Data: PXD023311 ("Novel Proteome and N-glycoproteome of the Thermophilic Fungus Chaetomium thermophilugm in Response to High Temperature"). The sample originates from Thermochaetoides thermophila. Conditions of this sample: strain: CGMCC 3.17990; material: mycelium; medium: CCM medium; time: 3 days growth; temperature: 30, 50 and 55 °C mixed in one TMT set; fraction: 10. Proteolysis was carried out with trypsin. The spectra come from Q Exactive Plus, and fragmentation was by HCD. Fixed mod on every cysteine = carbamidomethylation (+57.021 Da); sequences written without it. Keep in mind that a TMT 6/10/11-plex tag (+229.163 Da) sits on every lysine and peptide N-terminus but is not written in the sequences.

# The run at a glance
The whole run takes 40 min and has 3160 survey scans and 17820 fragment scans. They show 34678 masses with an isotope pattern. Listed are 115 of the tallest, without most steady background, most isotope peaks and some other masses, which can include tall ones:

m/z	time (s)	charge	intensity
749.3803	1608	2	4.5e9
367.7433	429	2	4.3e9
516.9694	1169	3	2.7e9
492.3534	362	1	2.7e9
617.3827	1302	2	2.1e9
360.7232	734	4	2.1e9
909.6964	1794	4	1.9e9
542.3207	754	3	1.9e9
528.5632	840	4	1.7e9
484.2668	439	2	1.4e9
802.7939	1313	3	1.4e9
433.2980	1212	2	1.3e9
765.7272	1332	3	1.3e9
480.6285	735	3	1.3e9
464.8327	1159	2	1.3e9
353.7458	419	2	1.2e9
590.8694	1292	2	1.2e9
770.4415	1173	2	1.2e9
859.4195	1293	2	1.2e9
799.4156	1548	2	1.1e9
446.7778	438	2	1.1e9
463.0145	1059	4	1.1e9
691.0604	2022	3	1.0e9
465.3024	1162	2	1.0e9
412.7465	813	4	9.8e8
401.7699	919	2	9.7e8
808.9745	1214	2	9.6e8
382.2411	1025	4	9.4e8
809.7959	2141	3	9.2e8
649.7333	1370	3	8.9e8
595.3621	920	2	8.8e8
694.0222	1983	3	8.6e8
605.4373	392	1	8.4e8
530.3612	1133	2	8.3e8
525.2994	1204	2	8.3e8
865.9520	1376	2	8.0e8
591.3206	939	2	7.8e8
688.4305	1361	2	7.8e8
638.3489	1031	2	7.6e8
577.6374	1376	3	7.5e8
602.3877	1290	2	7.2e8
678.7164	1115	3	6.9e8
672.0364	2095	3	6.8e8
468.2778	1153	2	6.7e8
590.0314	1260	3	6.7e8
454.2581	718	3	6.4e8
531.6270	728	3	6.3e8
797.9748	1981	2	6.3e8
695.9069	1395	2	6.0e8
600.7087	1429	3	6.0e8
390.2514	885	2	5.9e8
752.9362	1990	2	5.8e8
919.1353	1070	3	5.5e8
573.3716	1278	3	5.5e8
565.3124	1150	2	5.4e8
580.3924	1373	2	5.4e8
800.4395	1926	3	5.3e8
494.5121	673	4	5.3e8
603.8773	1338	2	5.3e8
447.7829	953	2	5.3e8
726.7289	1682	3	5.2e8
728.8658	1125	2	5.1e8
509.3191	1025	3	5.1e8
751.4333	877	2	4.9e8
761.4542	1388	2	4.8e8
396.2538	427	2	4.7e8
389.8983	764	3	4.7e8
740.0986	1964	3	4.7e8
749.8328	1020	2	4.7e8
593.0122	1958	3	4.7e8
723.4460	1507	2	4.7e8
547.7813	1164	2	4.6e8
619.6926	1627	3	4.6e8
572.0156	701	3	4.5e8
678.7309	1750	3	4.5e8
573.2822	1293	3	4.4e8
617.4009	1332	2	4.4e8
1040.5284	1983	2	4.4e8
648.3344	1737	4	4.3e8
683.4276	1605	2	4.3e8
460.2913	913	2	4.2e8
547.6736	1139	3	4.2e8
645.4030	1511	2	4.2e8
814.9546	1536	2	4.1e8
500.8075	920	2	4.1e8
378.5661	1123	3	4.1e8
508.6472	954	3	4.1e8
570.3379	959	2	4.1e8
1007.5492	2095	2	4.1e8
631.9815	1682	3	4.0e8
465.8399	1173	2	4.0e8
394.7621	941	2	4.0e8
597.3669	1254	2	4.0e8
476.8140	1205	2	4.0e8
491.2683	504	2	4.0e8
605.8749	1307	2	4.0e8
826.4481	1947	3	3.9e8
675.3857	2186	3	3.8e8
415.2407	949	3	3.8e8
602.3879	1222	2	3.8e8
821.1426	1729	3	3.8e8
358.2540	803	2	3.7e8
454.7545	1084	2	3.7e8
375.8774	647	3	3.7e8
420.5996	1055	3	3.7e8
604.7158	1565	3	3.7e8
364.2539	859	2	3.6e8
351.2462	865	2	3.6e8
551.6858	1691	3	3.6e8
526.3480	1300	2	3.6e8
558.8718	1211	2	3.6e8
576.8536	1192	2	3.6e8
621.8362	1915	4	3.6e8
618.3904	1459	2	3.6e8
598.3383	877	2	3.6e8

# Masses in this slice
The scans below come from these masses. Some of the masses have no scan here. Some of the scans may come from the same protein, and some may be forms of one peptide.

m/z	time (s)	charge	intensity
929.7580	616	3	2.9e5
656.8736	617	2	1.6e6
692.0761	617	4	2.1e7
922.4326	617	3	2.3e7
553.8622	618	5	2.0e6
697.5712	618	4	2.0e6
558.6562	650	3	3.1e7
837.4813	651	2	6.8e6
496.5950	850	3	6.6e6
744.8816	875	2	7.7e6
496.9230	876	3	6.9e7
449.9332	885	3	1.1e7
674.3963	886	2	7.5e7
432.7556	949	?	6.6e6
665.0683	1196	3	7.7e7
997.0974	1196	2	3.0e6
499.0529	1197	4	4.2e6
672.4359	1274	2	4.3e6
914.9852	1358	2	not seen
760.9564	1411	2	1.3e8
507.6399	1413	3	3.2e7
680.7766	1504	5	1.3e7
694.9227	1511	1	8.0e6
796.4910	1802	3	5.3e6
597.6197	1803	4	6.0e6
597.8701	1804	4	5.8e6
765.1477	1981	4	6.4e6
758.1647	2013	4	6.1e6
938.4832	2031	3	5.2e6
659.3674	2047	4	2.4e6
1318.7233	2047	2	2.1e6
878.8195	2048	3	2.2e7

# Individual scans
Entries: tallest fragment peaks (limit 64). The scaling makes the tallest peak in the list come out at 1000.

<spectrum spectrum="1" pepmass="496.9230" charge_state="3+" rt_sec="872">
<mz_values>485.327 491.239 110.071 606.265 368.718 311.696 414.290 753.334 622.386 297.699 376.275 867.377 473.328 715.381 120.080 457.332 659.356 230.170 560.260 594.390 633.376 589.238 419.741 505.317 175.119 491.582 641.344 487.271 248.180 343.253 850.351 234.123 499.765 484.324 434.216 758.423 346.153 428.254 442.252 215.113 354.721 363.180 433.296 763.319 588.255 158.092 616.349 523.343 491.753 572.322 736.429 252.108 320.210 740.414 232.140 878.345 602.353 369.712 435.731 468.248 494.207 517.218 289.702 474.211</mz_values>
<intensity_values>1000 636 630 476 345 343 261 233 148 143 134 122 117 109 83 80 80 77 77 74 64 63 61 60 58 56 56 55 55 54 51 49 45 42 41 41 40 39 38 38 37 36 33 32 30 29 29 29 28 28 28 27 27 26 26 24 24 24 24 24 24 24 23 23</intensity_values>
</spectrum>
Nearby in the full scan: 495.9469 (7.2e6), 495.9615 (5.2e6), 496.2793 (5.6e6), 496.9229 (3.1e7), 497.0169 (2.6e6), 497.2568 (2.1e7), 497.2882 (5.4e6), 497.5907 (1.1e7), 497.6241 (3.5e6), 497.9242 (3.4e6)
Identified fragments:
175.12	y(1)
232.14	y(2)
363.18	y(3)
434.22	y(4)
491.24	y(5)
606.27	y(6)
753.33	y(7)
867.38	y(8)
343.25	b(1)
414.29	b(2)
485.33	b(3)
622.39	b(4)
311.70	b(4)^2
736.43	b(5)
368.72	b(5)^2
442.25	b(6)^2
499.77	b(7)^2
158.09	y(1)-NH3
215.11	y(2)-NH3
346.15	y(3)-NH3
474.21	y(5)-NH3
589.24	y(6)-NH3
850.35	y(8)-NH3
494.21	y(9)-NH3^2
457.33	a(3)
594.39	a(4)
252.11	int. HN
110.07	Imm-H
120.08	Imm-F
230.17	intact tag
Match: LAAHNFN[Deamidated]GAMGR
Confidence: firm

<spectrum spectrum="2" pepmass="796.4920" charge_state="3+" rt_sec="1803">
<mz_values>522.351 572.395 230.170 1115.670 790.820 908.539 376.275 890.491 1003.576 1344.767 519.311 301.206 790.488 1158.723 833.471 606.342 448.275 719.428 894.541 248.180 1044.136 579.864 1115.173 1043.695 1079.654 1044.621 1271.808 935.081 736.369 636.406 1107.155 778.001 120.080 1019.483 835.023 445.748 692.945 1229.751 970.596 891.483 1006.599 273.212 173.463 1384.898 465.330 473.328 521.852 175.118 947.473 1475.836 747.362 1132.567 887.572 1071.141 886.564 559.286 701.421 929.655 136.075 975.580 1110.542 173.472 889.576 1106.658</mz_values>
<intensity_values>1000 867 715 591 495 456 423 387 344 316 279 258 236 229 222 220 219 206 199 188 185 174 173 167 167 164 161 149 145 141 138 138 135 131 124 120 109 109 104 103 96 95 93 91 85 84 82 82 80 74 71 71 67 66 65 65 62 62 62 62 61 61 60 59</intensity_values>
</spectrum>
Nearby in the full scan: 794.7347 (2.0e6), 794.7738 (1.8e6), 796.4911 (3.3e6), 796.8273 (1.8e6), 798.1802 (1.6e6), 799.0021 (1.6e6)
Identified fragments:
376.28	y(1)
572.40	y(3)
929.66	y(4)
465.33	y(4)^2
1043.70	y(5)
522.35	y(5)^2
1158.72	y(6)
579.86	y(6)^2
1271.81	y(7)
636.41	y(7)^2
1384.90	y(8)
692.95	y(8)^2
778.00	y(10)^2
835.02	y(11)^2
935.08	y(13)^2
970.60	y(14)^2
1044.14	y(15)^2
301.21	b(1)
448.28	b(2)
519.31	b(3)
606.34	b(4)
719.43	b(5)
833.47	b(6)
890.49	b(7)
1003.58	b(8)
1229.75	b(10)
1344.77	b(11)
908.54	b(13)^2
1006.60	b(15)^2
701.42	b(5)-H2O
273.21	a(1)
975.58	a(8)
790.49	precursor-H2O^3
790.82	precursor-NH3^3
120.08	Imm-F
230.17	intact tag
Match: AFASLNGLLIDNKPVK
Confidence: firm

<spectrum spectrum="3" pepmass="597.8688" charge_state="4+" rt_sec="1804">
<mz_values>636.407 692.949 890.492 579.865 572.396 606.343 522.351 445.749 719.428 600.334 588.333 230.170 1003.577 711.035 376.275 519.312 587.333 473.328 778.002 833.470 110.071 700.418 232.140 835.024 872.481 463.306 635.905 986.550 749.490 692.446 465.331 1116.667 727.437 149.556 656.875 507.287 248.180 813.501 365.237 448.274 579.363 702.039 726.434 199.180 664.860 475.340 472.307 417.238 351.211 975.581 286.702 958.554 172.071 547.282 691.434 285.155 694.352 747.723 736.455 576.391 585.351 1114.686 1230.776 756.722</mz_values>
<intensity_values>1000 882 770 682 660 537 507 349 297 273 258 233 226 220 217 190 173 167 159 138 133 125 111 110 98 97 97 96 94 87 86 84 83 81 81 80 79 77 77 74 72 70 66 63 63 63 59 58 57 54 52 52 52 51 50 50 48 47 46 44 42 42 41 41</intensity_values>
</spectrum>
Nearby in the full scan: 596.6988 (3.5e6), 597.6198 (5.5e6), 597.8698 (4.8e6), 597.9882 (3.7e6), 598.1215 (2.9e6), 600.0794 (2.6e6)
Identified fragments:
376.28	y(1)
475.34	y(2)
572.40	y(3)
286.70	y(3)^2
465.33	y(4)^2
522.35	y(5)^2
579.87	y(6)^2
636.41	y(7)^2
692.95	y(8)^2
749.49	y(9)^2
778.00	y(10)^2
835.02	y(11)^2
448.27	b(2)
519.31	b(3)
606.34	b(4)
719.43	b(5)
833.47	b(6)
890.49	b(7)
1003.58	b(8)
1116.67	b(9)
588.33	b(4)-H2O
872.48	b(7)-H2O
986.55	b(8)-NH3
691.43	a(5)
975.58	a(8)
172.07	int. NG
285.16	int. LNG
472.31	int. NK
587.33	int. DNK
700.42	int. IDNK
230.17	intact tag
Match: AFASLNGLLIDNKPVK with an M+1 precursor
Confidence: firm

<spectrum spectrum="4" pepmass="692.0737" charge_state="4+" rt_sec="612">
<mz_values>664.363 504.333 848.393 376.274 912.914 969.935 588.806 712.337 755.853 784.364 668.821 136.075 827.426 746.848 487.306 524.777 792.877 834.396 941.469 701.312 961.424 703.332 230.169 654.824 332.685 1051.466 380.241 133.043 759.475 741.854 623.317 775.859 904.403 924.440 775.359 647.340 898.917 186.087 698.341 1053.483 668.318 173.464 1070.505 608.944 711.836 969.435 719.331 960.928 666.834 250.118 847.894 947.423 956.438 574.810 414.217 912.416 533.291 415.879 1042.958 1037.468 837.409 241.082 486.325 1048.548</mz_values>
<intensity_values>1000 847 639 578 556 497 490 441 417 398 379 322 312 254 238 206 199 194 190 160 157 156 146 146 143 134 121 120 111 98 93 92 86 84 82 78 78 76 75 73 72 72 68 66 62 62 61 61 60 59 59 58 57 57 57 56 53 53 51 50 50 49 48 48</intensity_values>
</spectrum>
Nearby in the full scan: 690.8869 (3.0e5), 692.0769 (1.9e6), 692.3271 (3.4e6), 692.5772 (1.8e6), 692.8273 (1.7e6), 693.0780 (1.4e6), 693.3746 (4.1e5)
Identified fragments:
376.27	y(1)
504.33	y(2)
664.36	y(3)
332.69	y(3)^2
827.43	y(4)
414.22	y(4)^2
941.47	y(5)
1070.51	y(6)
759.48	b(3)
380.24	b(3)^2
1048.55	b(5)
524.78	b(5)^2
588.81	b(6)^2
668.82	b(7)^2
712.34	b(8)^2
755.85	b(9)^2
784.36	b(10)^2
848.39	b(11)^2
912.91	b(12)^2
969.94	b(13)^2
1051.47	b(14)^2
486.33	y(2)-H2O
487.31	y(2)-NH3
647.34	y(3)-NH3
924.44	y(5)-NH3
1053.48	y(6)-NH3
703.33	b(8)-H2O^2
746.85	b(9)-H2O^2
775.36	b(10)-H2O^2
904.40	b(12)-NH3^2
960.93	b(13)-H2O^2
961.42	b(13)-NH3^2
1042.96	b(14)-NH3^2
186.09	int. GQ
133.04	Imm-C(cam)
136.08	Imm-Y
230.17	intact tag
775.86	b(10)-H2O^2 13C
Match: KGDCEQCSSGQENYCQK
Confidence: firm

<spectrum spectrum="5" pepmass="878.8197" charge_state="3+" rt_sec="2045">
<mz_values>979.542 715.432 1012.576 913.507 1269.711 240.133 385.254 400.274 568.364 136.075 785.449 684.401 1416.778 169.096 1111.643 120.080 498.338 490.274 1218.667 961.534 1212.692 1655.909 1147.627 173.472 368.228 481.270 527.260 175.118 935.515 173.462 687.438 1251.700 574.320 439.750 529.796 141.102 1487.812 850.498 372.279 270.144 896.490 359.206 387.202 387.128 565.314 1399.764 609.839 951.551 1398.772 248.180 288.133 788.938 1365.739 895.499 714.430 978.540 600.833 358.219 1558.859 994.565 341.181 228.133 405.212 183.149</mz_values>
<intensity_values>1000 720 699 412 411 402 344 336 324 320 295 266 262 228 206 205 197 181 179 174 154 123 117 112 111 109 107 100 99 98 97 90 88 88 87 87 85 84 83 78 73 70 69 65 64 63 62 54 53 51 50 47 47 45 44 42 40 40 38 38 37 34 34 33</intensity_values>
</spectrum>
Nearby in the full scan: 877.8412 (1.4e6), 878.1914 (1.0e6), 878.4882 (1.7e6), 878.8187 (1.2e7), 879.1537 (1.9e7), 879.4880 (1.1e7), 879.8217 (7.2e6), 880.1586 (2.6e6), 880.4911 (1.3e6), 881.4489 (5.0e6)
Identified fragments:
175.12	y(1)
385.25	y(3)
498.34	y(4)
684.40	y(6)
785.45	y(7)
913.51	y(8)
1012.58	y(9)
1111.64	y(10)
1212.69	y(11)
1269.71	y(12)
1416.78	y(13)
1487.81	y(14)
1558.86	y(15)
1655.91	y(16)
400.27	b(2)
568.36	b(4)
715.43	b(5)
979.54	b(7)
1147.63	b(9)
1218.67	b(10)
1365.74	b(11)
368.23	y(3)-NH3
895.50	y(8)-H2O
994.57	y(9)-H2O
1251.70	y(12)-H2O
1398.77	y(13)-H2O
1399.76	y(13)-NH3
961.53	b(7)-H2O
372.28	a(2)
687.44	a(5)
951.55	a(7)
141.10	int. PA-CO
169.10	int. PA
228.13	int. VQ
240.13	int. PAA
270.14	int. TPA
341.18	int. TPAA
387.20	int. PAAF
405.21	int. FGTV
120.08	Imm-F
136.08	Imm-Y
Match: GIPAFYTPAAFGTVVQTGELPLR
Confidence: firm

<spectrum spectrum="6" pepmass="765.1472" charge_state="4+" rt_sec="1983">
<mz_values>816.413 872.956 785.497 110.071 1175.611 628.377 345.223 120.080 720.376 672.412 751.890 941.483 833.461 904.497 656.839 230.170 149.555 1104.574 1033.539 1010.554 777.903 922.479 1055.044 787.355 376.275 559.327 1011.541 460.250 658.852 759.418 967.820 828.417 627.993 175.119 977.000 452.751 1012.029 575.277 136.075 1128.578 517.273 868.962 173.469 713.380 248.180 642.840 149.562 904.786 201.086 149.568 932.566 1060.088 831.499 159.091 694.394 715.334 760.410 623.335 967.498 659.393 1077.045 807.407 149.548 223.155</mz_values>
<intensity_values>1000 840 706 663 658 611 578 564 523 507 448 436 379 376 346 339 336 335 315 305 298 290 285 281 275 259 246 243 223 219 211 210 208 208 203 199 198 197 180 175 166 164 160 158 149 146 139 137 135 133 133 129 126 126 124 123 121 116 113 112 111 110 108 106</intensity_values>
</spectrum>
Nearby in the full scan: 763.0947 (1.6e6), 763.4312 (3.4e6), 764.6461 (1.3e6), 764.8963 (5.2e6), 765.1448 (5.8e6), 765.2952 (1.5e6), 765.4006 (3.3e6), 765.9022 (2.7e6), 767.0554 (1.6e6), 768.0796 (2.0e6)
Identified fragments:
175.12	y(1)
345.22	y(3)
460.25	y(4)
575.28	y(5)
787.36	y(7)
623.34	y(9)^2
658.85	y(10)^2
751.89	y(11)^2
816.41	y(12)^2
872.96	y(13)^2
941.48	y(14)^2
627.99	y(14)^3
977.00	y(15)^2
1077.05	y(17)^2
720.38	b(4)
833.46	b(5)
904.50	b(6)
1033.54	b(7)
1104.57	b(8)
1175.61	b(9)
656.84	b(10)^2
713.38	b(11)^2
777.90	b(12)^2
904.79	b(20)^3
807.41	y(12)-H2O^2
201.09	int. AE
110.07	Imm-H
120.08	Imm-F
159.09	Imm-W
230.17	intact tag
Match: FVEDLAEAAHIEWATKPDDDGIR with an M+1 precursor
Confidence: firm

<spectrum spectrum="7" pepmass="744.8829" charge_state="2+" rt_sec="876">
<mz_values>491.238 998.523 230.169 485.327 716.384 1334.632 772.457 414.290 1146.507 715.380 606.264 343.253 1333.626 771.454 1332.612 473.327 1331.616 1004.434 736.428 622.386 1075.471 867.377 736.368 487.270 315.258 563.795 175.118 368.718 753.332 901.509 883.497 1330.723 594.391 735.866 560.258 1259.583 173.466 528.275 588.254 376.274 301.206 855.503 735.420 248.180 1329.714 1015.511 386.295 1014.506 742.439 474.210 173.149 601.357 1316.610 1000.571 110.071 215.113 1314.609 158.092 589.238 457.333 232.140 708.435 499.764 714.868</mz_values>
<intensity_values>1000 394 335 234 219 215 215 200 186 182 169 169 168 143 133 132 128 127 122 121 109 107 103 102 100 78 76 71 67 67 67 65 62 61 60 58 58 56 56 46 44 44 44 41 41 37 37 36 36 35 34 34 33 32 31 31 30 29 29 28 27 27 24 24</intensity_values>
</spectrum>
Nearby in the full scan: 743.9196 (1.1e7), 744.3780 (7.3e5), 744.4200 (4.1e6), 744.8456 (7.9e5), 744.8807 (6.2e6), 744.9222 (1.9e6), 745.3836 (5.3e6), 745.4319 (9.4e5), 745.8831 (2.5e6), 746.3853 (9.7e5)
The same neutral mass as scan 1, at another charge and at about the same time. Shared peaks include that scan's b(5), b(7)^2, y(1), y(2), y(5), y(6), y(7) and y(8).
Identified fragments:
175.12	y(1)
232.14	y(2)
491.24	y(5)
606.26	y(6)
753.33	y(7)
867.38	y(8)
1004.43	y(9)
1075.47	y(10)
1146.51	y(11)
343.25	b(1)
414.29	b(2)
485.33	b(3)
622.39	b(4)
736.43	b(5)
883.50	b(6)
998.52	b(7)
499.76	b(7)^2
528.28	b(8)^2
563.80	b(9)^2
158.09	y(1)-NH3
215.11	y(2)-NH3
474.21	y(5)-NH3
589.24	y(6)-NH3
315.26	a(1)
386.30	a(2)
457.33	a(3)
594.39	a(4)
708.44	a(5)
855.50	a(6)
736.37	precursor-NH3^2
110.07	Imm-H
230.17	intact tag
Match: LAAHNFN[Deamidated]GAMGR
Confidence: firm

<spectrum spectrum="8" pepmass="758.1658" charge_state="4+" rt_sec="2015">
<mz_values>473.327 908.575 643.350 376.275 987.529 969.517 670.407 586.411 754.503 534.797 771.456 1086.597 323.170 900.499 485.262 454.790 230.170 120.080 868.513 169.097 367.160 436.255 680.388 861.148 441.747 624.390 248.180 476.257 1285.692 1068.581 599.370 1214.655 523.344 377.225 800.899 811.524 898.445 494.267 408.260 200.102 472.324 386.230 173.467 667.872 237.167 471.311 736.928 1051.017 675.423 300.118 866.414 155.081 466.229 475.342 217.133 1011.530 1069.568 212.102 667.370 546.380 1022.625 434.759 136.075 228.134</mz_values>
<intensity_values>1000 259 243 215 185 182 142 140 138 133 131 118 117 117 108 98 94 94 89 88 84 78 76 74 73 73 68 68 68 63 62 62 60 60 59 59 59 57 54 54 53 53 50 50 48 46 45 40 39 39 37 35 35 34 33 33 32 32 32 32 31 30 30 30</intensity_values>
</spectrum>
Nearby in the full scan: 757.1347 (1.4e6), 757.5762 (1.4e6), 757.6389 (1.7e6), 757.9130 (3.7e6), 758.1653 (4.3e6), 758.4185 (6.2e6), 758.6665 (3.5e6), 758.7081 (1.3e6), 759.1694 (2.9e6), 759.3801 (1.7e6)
Identified fragments:
376.28	y(1)
473.33	y(2)
237.17	y(2)^2
586.41	y(3)
754.50	y(5)
811.52	y(6)
908.58	y(7)
454.79	y(7)^2
1022.63	y(8)
471.31	b(2)
599.37	b(3)
670.41	b(4)
771.46	b(5)
900.50	b(6)
987.53	b(7)
1086.60	b(8)
1214.66	b(9)
1285.69	b(10)
969.52	b(7)-H2O
1068.58	b(8)-H2O
1069.57	b(8)-NH3
155.08	int. PG
169.10	int. PA
200.10	int. QA
212.10	int. NP
228.13	int. VQ
323.17	int. PGPA
436.26	int. PGPAI
120.08	Imm-F
230.17	intact tag
Match: LQQATESVQAFFSAQAANPGPAIPK
Confidence: firm

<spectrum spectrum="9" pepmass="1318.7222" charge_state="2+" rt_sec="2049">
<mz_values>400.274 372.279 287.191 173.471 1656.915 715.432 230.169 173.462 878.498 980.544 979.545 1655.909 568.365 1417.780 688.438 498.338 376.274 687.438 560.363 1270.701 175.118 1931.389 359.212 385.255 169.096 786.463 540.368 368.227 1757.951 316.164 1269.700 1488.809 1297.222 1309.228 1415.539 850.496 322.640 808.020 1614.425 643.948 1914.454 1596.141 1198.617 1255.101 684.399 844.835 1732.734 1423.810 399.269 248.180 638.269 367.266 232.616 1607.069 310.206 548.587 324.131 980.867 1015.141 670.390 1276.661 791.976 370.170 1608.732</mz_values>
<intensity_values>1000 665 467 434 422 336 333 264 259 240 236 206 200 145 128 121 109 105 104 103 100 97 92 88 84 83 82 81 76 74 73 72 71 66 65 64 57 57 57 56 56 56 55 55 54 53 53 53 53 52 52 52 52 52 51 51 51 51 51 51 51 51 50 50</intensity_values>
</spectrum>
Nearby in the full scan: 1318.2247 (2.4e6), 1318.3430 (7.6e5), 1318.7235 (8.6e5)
Identified fragments:
175.12	y(1)
385.26	y(3)
498.34	y(4)
684.40	y(6)
1270.70	y(12)
1417.78	y(13)
1488.81	y(14)
1656.92	y(16)
1757.95	y(17)
287.19	b(1)
400.27	b(2)
568.37	b(4)
715.43	b(5)
878.50	b(6)
979.55	b(7)
368.23	y(3)-NH3
372.28	a(2)
540.37	a(4)
687.44	a(5)
850.50	a(6)
1309.23	precursor-H2O^2
169.10	int. PA
316.16	int. PAF
230.17	intact tag
688.44	a(5) 13C
980.54	b(7) 13C
Match: GIPAFYTPAAFGTVVQ[Deamidated]TGELPLR with an M+1 precursor
Confidence: good

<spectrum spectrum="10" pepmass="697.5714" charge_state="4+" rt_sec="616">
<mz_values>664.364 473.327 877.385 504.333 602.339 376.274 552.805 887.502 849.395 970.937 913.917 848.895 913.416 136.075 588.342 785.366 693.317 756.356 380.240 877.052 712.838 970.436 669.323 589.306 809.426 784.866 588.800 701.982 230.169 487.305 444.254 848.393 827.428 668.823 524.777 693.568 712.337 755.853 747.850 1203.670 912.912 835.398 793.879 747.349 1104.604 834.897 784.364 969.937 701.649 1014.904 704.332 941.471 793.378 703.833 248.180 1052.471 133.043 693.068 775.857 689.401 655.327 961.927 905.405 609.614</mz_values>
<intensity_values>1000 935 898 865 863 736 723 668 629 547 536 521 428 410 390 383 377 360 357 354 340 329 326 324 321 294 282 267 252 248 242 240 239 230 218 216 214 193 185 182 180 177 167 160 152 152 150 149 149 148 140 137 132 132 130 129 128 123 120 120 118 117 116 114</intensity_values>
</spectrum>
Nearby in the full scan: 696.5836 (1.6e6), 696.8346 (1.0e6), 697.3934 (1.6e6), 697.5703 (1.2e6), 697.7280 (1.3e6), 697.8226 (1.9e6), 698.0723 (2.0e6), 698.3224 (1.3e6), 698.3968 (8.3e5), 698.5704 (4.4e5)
Compared with scan 4, the neutral mass is about 21.99 Da heavier. Recurring here: that scan's b(9)^2, b(10)^2, b(11)^2, y(1), y(2), y(3), y(4) and y(5).
Identified fragments:
376.27	y(1)
504.33	y(2)
664.36	y(3)
827.43	y(4)
941.47	y(5)
1014.90	y(14)^2
380.24	b(3)^2
524.78	b(5)^2
668.82	b(7)^2
712.34	b(8)^2
755.85	b(9)^2
784.36	b(10)^2
848.39	b(11)^2
487.31	y(2)-NH3
775.86	b(10)-NH3^2
693.07	precursor-H2O^4
693.32	precursor-NH3^4
133.04	Imm-C(cam)
136.08	Imm-Y
230.17	intact tag
669.32	b(7)^2 13C
693.57	precursor-NH3^4 13C
712.84	b(8)^2 13C
Match: KGDCEQCSSGQENYCQK with a sodium ion in place of a proton (+21.982 Da); the site is not settled
Confidence: good

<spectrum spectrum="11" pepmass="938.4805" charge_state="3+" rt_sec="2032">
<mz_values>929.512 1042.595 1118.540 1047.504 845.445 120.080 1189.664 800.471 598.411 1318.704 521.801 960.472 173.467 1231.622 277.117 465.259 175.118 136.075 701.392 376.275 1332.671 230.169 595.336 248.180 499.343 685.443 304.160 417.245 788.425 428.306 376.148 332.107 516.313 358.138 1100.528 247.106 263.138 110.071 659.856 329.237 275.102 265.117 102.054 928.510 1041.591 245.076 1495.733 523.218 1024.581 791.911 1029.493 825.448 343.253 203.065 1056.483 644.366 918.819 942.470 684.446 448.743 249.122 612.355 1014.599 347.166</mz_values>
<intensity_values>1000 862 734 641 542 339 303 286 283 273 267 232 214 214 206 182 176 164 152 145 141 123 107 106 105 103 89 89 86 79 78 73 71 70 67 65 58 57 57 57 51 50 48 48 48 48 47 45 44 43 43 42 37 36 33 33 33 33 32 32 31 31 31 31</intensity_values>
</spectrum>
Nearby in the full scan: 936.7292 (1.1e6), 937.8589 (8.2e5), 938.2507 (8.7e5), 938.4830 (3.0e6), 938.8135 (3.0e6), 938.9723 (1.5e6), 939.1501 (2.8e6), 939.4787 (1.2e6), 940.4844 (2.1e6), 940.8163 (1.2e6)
Identified fragments:
175.12	y(1)
304.16	y(2)
417.25	y(3)
516.31	y(4)
644.37	y(5)
701.39	y(6)
788.43	y(7)
845.45	y(8)
960.47	y(9)
1047.50	y(10)
1118.54	y(11)
1231.62	y(12)
1332.67	y(13)
1495.73	y(14)
329.24	b(1)
428.31	b(2)
499.34	b(3)
598.41	b(4)
685.44	b(5)
800.47	b(6)
929.51	b(7)
1042.60	b(8)
1189.66	b(9)
1318.70	b(10)
942.47	y(9)-H2O
1029.49	y(10)-H2O
1100.53	y(11)-H2O
1056.48	y(19)-NH3^2
1024.58	b(8)-H2O
1014.60	a(8)
203.07	int. SD
245.08	int. DE
247.11	int. YT-H2O
249.12	int. FE-CO
265.12	int. YT
277.12	int. FE
332.11	int. SDE
102.05	Imm-E
120.08	Imm-F
136.08	Imm-Y
230.17	intact tag
Match: VVAVSDELFEYTLASDGSGQVIER
Confidence: firm

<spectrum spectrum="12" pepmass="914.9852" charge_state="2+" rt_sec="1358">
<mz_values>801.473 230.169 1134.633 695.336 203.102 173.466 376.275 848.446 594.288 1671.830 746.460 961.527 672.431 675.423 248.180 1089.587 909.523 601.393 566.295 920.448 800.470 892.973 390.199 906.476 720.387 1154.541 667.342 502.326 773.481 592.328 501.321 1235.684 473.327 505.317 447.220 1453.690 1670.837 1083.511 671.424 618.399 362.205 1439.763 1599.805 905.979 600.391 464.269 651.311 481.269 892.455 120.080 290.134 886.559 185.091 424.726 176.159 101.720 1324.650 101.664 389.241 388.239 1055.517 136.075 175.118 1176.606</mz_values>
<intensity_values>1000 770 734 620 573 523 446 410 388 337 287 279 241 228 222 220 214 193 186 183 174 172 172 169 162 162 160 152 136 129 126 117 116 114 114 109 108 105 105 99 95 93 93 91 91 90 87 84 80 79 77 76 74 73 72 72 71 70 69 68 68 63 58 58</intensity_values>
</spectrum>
Identified fragments:
376.28	y(1)
505.32	y(2)
618.40	y(3)
675.42	y(4)
746.46	y(5)
909.52	y(6)
1134.63	y(8)
1235.68	y(9)
1439.76	y(11)
720.39	y(11)^2
390.20	b(1)
447.22	b(2)
594.29	b(3)
695.34	b(4)
920.45	b(6)
1083.51	b(7)
1154.54	b(8)
1324.65	b(10)
1453.69	b(11)
600.39	y(3)-H2O
362.21	a(1)
566.30	a(3)
667.34	a(4)
892.46	a(6)
1055.52	a(7)
905.98	precursor-H2O^2
906.48	precursor-NH3^2
120.08	Imm-F
136.08	Imm-Y
230.17	intact tag
Match: CGFTPQYAGLEK
Confidence: firm

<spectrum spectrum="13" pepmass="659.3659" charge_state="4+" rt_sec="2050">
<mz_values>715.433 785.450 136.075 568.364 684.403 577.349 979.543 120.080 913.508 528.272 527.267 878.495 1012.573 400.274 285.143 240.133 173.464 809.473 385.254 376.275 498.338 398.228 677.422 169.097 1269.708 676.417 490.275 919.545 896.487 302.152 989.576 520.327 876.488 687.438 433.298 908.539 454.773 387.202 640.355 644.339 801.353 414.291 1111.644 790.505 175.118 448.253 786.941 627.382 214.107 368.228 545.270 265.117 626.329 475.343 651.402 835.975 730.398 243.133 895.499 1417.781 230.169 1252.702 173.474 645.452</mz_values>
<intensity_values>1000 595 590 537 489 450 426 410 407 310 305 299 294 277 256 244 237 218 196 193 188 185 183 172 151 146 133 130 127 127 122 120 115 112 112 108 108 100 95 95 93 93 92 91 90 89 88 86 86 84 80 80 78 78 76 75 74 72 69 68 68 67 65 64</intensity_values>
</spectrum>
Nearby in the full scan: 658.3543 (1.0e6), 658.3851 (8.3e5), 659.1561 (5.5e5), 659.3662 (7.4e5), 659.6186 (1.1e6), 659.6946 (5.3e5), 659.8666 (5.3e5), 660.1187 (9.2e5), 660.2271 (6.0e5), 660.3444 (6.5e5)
Same neutral mass as scan 5, at another charge and at about the same time. Shared peaks include that scan's y(3), y(4), y(6), y(7), y(8), y(9), y(10) and y(12).
Identified fragments:
175.12	y(1)
385.25	y(3)
498.34	y(4)
627.38	y(5)
684.40	y(6)
785.45	y(7)
913.51	y(8)
1012.57	y(9)
1111.64	y(10)
1269.71	y(12)
400.27	b(2)
568.36	b(4)
715.43	b(5)
878.50	b(6)
979.54	b(7)
368.23	y(3)-NH3
895.50	y(8)-H2O
896.49	y(8)-NH3
448.25	y(8)-H2O^2
687.44	a(5)
169.10	int. PA
240.13	int. PAA
243.13	int. EL
265.12	int. YT
387.20	int. PAAF
545.27	int. PAAFGT
120.08	Imm-F
136.08	Imm-Y
230.17	intact tag
Match: GIPAFYTPAAFGTVVQTGELPLR
Confidence: firm

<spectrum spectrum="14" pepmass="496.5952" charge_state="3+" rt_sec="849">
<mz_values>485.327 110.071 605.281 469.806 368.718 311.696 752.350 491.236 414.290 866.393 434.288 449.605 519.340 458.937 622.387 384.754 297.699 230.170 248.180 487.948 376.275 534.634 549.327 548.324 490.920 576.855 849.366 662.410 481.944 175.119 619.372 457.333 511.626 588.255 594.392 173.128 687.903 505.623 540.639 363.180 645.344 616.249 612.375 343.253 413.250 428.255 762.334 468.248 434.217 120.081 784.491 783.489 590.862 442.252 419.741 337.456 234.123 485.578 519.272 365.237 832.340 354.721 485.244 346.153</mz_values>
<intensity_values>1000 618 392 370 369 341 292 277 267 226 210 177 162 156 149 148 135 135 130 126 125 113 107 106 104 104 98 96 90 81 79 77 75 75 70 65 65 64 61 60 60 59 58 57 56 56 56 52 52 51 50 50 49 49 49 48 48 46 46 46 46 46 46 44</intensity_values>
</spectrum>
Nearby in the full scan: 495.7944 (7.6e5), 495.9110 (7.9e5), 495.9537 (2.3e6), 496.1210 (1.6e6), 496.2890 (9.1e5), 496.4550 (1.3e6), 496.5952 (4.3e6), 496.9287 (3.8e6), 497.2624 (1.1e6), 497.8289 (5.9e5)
Against scan 1, the neutral mass is about 0.98 Da lighter. Shared peaks include that scan's b(4), b(4)^2, b(5)^2, b(6)^2, y(1), y(3), y(4) and y(5). Moved by the same mass: that scan's y(6) to 605.28, y(7) to 752.35, y(8) to 866.39.
Identified fragments:
175.12	y(1)
363.18	y(3)
434.22	y(4)
491.24	y(5)
605.28	y(6)
752.35	y(7)
866.39	y(8)
343.25	b(1)
414.29	b(2)
485.33	b(3)
622.39	b(4)
311.70	b(4)^2
368.72	b(5)^2
442.25	b(6)^2
346.15	y(3)-NH3
588.26	y(6)-NH3
849.37	y(8)-NH3
519.27	b(8)-NH3^2
457.33	a(3)
594.39	a(4)
490.92	precursor-NH3^3
110.07	Imm-H
120.08	Imm-F
230.17	intact tag
Match: LAAHNFNGAMGR
Confidence: firm

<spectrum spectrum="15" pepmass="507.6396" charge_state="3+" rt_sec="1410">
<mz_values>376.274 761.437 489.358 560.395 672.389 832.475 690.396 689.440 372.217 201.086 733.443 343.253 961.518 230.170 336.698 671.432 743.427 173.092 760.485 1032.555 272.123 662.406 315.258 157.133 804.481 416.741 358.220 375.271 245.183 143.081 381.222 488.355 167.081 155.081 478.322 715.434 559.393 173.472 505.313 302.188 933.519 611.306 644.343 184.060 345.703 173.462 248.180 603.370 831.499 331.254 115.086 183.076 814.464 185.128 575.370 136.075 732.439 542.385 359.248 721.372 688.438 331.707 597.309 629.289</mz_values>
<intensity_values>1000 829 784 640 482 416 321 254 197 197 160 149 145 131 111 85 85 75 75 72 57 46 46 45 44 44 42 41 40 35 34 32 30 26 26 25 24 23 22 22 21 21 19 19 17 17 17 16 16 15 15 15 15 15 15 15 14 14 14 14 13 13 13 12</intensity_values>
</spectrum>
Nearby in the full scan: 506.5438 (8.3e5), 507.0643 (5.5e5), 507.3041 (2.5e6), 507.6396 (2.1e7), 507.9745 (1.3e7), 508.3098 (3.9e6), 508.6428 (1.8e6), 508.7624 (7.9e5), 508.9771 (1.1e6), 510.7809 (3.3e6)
Identified fragments:
376.27	y(1)
489.36	y(2)
245.18	y(2)^2
560.40	y(3)
689.44	y(4)
343.25	b(1)
603.37	b(3)
690.40	b(4)
761.44	b(5)
832.48	b(6)
961.52	b(7)
1032.56	b(8)
359.25	y(1)-NH3
542.39	y(3)-H2O
671.43	y(4)-H2O
672.39	b(4)-H2O
743.43	b(5)-H2O
814.46	b(6)-H2O
315.26	a(1)
478.32	a(2)
575.37	a(3)
662.41	a(4)
733.44	a(5)
804.48	a(6)
933.52	a(7)
115.09	int. AA-CO
143.08	int. AA
157.13	int. AL-CO
173.09	int. AE-CO
183.08	int. AE-H2O
185.13	int. AL
201.09	int. AE
272.12	int. AAE
136.08	Imm-Y
230.17	intact tag
Match: IYPSAAEALK
Confidence: firm

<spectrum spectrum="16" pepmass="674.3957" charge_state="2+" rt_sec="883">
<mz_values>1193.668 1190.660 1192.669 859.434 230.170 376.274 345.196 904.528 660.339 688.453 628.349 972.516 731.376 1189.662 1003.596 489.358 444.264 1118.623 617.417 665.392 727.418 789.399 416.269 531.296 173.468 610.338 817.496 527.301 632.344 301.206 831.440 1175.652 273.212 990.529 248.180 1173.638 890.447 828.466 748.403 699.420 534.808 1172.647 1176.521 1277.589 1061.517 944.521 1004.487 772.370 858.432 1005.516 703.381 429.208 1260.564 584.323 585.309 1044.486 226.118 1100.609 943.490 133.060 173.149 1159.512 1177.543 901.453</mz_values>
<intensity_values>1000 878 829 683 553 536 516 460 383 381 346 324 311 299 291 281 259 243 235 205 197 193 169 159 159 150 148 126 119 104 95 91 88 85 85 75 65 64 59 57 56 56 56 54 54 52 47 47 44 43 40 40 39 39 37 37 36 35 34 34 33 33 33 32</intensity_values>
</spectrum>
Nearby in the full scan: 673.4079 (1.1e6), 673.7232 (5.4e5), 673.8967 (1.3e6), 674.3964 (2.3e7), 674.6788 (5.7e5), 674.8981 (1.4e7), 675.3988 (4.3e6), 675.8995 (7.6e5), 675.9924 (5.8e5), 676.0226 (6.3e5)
Identified fragments:
376.27	y(1)
489.36	y(2)
617.42	y(3)
688.45	y(4)
817.50	y(5)
904.53	y(6)
1003.60	y(7)
345.20	b(1)
444.26	b(2)
531.30	b(3)
660.34	b(4)
731.38	b(5)
859.43	b(6)
972.52	b(7)
416.27	a(2)
632.34	a(4)
703.38	a(5)
831.44	a(6)
944.52	a(7)
665.39	precursor-H2O^2
230.17	intact tag
Match: DVSEAQIK
Confidence: firm

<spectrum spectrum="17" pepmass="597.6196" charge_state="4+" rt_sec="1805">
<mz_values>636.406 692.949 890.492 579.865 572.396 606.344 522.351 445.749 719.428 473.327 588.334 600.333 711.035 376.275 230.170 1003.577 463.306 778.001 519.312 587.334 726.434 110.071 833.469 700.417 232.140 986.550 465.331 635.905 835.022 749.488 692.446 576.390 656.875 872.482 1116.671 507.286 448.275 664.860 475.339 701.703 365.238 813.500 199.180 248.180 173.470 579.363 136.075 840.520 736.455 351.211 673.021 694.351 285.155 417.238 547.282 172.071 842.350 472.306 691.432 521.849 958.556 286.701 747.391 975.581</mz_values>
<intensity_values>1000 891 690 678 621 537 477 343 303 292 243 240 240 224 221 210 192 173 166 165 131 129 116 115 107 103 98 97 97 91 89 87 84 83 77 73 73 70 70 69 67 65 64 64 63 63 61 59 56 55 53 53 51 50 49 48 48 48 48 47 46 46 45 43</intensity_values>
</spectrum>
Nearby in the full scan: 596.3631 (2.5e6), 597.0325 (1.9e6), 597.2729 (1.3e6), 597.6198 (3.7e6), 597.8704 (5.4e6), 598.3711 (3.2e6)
Same neutral mass as scan 2, in a different charge state and at about the same time. Recurring here: scan 2's y(3), y(4)^2, y(5)^2, y(6)^2, y(7)^2, y(8)^2, y(10)^2 and y(11)^2.
Identified fragments:
376.28	y(1)
475.34	y(2)
572.40	y(3)
286.70	y(3)^2
465.33	y(4)^2
522.35	y(5)^2
579.87	y(6)^2
636.41	y(7)^2
692.95	y(8)^2
749.49	y(9)^2
778.00	y(10)^2
835.02	y(11)^2
448.28	b(2)
519.31	b(3)
606.34	b(4)
719.43	b(5)
833.47	b(6)
890.49	b(7)
1003.58	b(8)
588.33	b(4)-H2O
872.48	b(7)-H2O
986.55	b(8)-NH3
691.43	a(5)
975.58	a(8)
172.07	int. NG
285.16	int. LNG
472.31	int. NK
587.33	int. DNK
700.42	int. IDNK
230.17	intact tag
Match: AFASLNGLLIDNKPVK
Confidence: firm

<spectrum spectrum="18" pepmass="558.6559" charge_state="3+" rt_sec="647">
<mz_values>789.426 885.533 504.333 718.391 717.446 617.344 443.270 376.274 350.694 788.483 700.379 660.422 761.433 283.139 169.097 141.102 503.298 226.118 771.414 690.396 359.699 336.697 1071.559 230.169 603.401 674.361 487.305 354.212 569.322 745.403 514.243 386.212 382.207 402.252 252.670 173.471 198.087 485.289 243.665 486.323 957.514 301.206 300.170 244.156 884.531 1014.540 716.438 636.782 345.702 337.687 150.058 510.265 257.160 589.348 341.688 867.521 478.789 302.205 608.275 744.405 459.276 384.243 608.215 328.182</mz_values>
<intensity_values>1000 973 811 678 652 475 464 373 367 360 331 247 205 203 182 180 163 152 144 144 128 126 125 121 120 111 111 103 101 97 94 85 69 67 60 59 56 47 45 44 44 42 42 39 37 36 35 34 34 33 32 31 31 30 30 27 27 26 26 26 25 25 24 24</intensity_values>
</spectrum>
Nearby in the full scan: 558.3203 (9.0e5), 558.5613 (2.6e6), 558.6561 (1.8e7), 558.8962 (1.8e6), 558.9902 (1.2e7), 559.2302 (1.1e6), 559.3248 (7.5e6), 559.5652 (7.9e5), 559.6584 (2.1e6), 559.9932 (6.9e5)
Identified fragments:
376.27	y(1)
504.33	y(2)
252.67	y(2)^2
603.40	y(3)
302.21	y(3)^2
660.42	y(4)
717.45	y(5)
788.48	y(6)
885.53	y(7)
443.27	y(7)^2
478.79	y(8)^2
301.21	b(1)
402.25	b(2)
503.30	b(3)
617.34	b(4)
718.39	b(5)
789.43	b(6)
957.51	b(8)
1014.54	b(9)
1071.56	b(10)
486.32	y(2)-H2O
487.31	y(2)-NH3
244.16	y(2)-NH3^2
384.24	b(2)-H2O
485.29	b(3)-H2O
700.38	b(5)-H2O
771.41	b(6)-H2O
589.35	a(4)
690.40	a(5)
761.43	a(6)
141.10	int. AP-CO
169.10	int. AP
226.12	int. PAG
283.14	int. PAGG
382.21	int. PAGGV
510.27	int. PAGGVQ
230.17	intact tag
Match: ATTNTAPAGGVQK
Confidence: firm

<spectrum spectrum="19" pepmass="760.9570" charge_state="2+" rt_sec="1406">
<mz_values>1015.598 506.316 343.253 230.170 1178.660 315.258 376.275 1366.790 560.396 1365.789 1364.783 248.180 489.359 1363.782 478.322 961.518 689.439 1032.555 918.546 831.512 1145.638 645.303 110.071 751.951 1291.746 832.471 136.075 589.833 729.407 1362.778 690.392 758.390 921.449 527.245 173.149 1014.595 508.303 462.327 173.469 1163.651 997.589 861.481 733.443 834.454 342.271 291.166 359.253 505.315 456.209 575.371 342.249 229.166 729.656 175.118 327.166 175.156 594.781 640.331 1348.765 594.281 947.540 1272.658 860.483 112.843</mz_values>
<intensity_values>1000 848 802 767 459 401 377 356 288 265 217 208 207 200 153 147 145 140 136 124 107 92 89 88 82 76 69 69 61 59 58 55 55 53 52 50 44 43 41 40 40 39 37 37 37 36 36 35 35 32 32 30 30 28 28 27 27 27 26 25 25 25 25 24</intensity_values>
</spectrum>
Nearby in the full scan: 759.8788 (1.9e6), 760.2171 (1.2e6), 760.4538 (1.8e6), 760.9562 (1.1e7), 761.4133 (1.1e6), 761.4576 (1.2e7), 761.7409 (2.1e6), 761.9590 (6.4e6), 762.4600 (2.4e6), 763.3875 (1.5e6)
Same neutral mass as scan 15, in a different charge state and at about the same time. The peaks in common include scan 15's b(1), b(6), b(7), b(8), y(1), y(2), y(3) and y(4).
Identified fragments:
376.28	y(1)
489.36	y(2)
560.40	y(3)
689.44	y(4)
831.51	y(6)
918.55	y(7)
1015.60	y(8)
508.30	y(8)^2
1178.66	y(9)
589.83	y(9)^2
343.25	b(1)
506.32	b(2)
832.47	b(6)
961.52	b(7)
1032.56	b(8)
1145.64	b(9)
997.59	y(8)-H2O
315.26	a(1)
478.32	a(2)
575.37	a(3)
751.95	precursor-H2O^2
327.17	int. PSAA
456.21	int. PSAAE
527.25	int. PSAAEA
136.08	Imm-Y
230.17	intact tag
Match: IYPSAAEALK
Confidence: firm

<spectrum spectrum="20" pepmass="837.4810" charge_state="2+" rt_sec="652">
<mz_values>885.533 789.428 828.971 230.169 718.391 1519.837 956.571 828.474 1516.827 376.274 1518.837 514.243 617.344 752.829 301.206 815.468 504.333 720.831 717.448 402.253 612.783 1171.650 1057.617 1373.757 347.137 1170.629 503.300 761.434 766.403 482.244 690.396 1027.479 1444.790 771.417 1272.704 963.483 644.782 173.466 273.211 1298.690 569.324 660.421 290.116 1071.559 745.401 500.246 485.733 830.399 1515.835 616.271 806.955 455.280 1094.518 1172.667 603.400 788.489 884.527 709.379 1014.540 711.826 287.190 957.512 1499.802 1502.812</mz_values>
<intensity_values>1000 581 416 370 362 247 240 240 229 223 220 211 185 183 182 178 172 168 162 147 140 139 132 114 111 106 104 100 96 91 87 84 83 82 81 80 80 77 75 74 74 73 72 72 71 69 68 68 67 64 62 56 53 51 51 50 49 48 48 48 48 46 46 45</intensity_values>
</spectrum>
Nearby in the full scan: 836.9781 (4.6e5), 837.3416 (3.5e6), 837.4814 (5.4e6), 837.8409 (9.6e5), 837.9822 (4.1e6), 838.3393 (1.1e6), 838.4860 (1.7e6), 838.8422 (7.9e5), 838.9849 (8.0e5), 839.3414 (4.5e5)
Same neutral mass as scan 18, in a different charge state and at about the same time. Shared peaks include scan 18's b(9), b(10), y(1), y(2), y(3), y(4), y(5) and y(7).
Identified fragments:
376.27	y(1)
504.33	y(2)
603.40	y(3)
660.42	y(4)
717.45	y(5)
885.53	y(7)
956.57	y(8)
1057.62	y(9)
1171.65	y(10)
1272.70	y(11)
1373.76	y(12)
301.21	b(1)
402.25	b(2)
503.30	b(3)
617.34	b(4)
718.39	b(5)
789.43	b(6)
957.51	b(8)
1014.54	b(9)
1071.56	b(10)
1170.63	b(11)
1298.69	b(12)
771.42	b(6)-H2O
273.21	a(1)
690.40	a(5)
761.43	a(6)
828.47	precursor-H2O^2
828.97	precursor-NH3^2
230.17	intact tag
Match: ATTNTAPAGGVQK
Confidence: firm

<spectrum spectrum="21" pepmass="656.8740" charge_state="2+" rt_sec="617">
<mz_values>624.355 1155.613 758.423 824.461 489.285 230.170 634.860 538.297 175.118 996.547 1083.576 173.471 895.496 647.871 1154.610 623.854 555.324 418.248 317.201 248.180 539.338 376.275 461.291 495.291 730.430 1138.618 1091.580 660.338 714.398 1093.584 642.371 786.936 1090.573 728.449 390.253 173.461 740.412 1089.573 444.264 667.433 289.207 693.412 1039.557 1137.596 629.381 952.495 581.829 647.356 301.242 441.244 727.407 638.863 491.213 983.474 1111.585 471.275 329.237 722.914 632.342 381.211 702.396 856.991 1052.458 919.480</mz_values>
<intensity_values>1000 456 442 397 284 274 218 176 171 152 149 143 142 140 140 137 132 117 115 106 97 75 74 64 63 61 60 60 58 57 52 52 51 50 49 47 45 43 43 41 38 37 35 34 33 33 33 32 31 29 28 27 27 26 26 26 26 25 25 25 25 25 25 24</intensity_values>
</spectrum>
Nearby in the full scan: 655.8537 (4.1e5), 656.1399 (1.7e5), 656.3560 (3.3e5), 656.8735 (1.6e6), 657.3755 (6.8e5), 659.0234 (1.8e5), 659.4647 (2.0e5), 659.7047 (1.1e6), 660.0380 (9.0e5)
Identified fragments:
175.12	y(1)
555.32	y(5)
727.41	y(7)
824.46	y(8)
895.50	y(9)
996.55	y(10)
317.20	b(1)
418.25	b(2)
489.29	b(3)
758.42	b(6)
1039.56	b(9)
1138.62	b(10)
441.24	y(4)-NH3
538.30	y(5)-NH3
471.28	b(3)-H2O
740.41	b(6)-H2O
289.21	a(1)
390.25	a(2)
461.29	a(3)
730.43	a(6)
647.87	precursor-H2O^2
381.21	int. PPSV
230.17	intact tag
Match: STAPATPPSVR
Confidence: firm

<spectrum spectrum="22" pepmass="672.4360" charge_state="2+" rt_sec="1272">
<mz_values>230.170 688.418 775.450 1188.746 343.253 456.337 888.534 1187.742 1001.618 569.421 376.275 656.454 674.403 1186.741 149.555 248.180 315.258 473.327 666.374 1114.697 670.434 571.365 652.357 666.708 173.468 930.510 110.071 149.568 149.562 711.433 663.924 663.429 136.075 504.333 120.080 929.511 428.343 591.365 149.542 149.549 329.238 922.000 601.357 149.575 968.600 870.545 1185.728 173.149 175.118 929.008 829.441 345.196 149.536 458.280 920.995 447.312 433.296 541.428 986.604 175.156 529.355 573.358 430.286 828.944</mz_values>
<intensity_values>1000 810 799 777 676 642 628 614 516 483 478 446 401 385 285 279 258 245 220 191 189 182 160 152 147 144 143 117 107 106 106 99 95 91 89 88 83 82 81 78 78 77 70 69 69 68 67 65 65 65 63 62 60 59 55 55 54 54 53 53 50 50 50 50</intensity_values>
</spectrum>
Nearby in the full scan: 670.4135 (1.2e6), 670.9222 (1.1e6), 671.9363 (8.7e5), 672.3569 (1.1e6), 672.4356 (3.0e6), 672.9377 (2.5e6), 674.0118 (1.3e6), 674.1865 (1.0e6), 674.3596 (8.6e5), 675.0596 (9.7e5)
Identified fragments:
376.28	y(1)
504.33	y(2)
591.37	y(3)
688.42	y(4)
775.45	y(5)
888.53	y(6)
1001.62	y(7)
343.25	b(1)
456.34	b(2)
569.42	b(3)
656.45	b(4)
968.60	b(7)
573.36	y(3)-H2O
315.26	a(1)
428.34	a(2)
541.43	a(3)
663.43	precursor-H2O^2
663.92	precursor-NH3^2
230.17	intact tag
Match: LIISPSQK
Confidence: firm

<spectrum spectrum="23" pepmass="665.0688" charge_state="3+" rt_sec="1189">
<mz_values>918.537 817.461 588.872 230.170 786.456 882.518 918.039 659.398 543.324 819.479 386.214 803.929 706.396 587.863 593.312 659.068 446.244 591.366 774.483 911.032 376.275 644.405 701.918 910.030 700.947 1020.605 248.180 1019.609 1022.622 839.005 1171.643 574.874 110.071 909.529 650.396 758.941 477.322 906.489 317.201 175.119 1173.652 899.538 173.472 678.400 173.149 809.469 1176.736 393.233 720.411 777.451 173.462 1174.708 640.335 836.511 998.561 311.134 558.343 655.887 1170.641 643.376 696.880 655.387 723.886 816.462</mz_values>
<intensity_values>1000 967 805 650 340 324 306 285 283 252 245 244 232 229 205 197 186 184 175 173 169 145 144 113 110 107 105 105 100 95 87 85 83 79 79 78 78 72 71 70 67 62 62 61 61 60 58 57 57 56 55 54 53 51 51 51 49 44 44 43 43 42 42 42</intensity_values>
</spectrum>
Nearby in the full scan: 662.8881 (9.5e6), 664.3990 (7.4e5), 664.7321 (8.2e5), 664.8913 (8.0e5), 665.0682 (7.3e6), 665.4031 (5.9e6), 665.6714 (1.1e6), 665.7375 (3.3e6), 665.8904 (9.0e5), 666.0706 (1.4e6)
Identified fragments:
376.28	y(1)
477.32	y(2)
591.37	y(3)
720.41	y(4)
817.46	y(5)
1174.71	y(6)
587.86	y(6)^2
644.41	y(7)^2
700.95	y(8)^2
774.48	y(9)^2
839.01	y(10)^2
317.20	b(1)
446.24	b(2)
593.31	b(3)
706.40	b(4)
819.48	b(5)
1176.74	b(6)
588.87	b(6)^2
701.92	b(8)^2
758.94	b(9)^2
809.47	b(10)^2
678.40	a(4)
659.07	precursor-H2O^3
659.40	precursor-NH3^3
230.17	intact tag
Match: SEFIIKPENTK
Confidence: firm

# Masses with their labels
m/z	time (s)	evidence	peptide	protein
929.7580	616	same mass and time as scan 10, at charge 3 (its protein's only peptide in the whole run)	KGDCEQCSSGQENYCQK with a sodium ion in place of a proton (+21.982 Da); the site is not settled	alcohol dehydrogenase (NADP(+)) (G0RYU3) (rests on one peptide)
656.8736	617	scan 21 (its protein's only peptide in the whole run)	STAPATPPSVR	Putative LAS seventeen-binding protein (G0S3V3) (rests on one peptide)
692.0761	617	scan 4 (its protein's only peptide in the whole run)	KGDCEQCSSGQENYCQK	alcohol dehydrogenase (NADP(+)) (G0RYU3) (rests on one peptide)
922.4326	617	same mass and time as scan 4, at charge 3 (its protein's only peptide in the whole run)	KGDCEQCSSGQENYCQK	alcohol dehydrogenase (NADP(+)) (G0RYU3) (rests on one peptide)
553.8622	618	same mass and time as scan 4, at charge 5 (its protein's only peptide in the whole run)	KGDCEQCSSGQENYCQK	alcohol dehydrogenase (NADP(+)) (G0RYU3) (rests on one peptide)
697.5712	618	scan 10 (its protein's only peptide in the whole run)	KGDCEQCSSGQENYCQK and a sodium ion in place of a proton (+21.982 Da), position not fixed by the fragments	alcohol dehydrogenase (NADP(+)) (G0RYU3) (rests on one peptide)
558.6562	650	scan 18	ATTNTAPAGGVQK	Putative RNA annealing protein (G0RY68)
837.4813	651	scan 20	ATTNTAPAGGVQK	Putative RNA annealing protein (G0RY68)
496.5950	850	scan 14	LAAHNFNGAMGR	Succinyl-CoA:3-ketoacid-coenzyme A transferase (G0S2K1)
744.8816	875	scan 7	LAAHNFN[Deamidated]GAMGR	Succinyl-CoA:3-ketoacid-coenzyme A transferase (G0S2K1)
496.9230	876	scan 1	LAAHNFN[Deamidated]GAMGR	Succinyl-CoA:3-ketoacid-coenzyme A transferase (G0S2K1)
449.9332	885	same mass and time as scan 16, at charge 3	DVSEAQIK	Putative RNA annealing protein (G0RY68)
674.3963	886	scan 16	DVSEAQIK	Putative RNA annealing protein (G0RY68)
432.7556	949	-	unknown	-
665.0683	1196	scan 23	SEFIIKPENTK	CBF5
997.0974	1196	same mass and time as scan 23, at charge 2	SEFIIKPENTK	CBF5
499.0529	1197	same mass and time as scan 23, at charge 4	SEFIIKPENTK	CBF5
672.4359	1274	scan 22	LIISPSQK	5'-3' exoribonuclease 1 (G0S7R0)
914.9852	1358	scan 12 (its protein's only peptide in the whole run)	CGFTPQYAGLEK	Glutathione peroxidase (G0S830) (rests on one peptide)
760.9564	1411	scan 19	IYPSAAEALK	Succinyl-CoA:3-ketoacid-coenzyme A transferase (G0S2K1)
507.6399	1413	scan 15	IYPSAAEALK	Succinyl-CoA:3-ketoacid-coenzyme A transferase (G0S2K1)
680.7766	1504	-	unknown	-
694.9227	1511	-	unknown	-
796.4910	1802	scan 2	AFASLNGLLIDNKPVK	Putative RNA annealing protein (G0RY68)
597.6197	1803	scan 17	AFASLNGLLIDNKPVK	Putative RNA annealing protein (G0RY68)
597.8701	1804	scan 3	AFASLNGLLIDNKPVK with an M+1 precursor	Putative RNA annealing protein (G0RY68)
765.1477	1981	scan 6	FVEDLAEAAHIEWATKPDDDGIR with an M+1 precursor	5'-3' exoribonuclease 1 (G0S7R0)
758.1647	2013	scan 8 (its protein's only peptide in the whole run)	LQQATESVQAFFSAQAANPGPAIPK	Uncharacterized protein (G0S172) (rests on one peptide)
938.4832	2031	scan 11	VVAVSDELFEYTLASDGSGQVIER	5'-3' exoribonuclease 1 (G0S7R0)
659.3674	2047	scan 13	GIPAFYTPAAFGTVVQTGELPLR	Succinyl-CoA:3-ketoacid-coenzyme A transferase (G0S2K1)
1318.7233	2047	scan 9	GIPAFYTPAAFGTVVQ[Deamidated]TGELPLR with an M+1 precursor	Succinyl-CoA:3-ketoacid-coenzyme A transferase (G0S2K1)
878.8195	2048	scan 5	GIPAFYTPAAFGTVVQTGELPLR	Succinyl-CoA:3-ketoacid-coenzyme A transferase (G0S2K1)

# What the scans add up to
- Scans 1, 5, 7, 9, 13, 14, 15 and 19: 3 peptides of Succinyl-CoA:3-ketoacid-coenzyme A transferase (CTHT_0017510, G0S2K1, Chaetomium thermophilum). These scans cover residues 41-50, 151-173 and 225-236 of its 523 residues.
- Scans 2, 3, 16, 17, 18 and 20: 3 peptides of Putative RNA annealing protein (CTHT_0005620, G0RY68, Chaetomium thermophilum). These scans cover residues 33-45, 78-85 and 155-170 of its 277 residues.
- Scans 6, 11 and 22: 3 peptides of 5'-3' exoribonuclease 1 (CTHT_0028500, G0S7R0, Chaetomium thermophilum). These scans cover residues 385-392, 424-446 and 798-821 of its 1461 residues.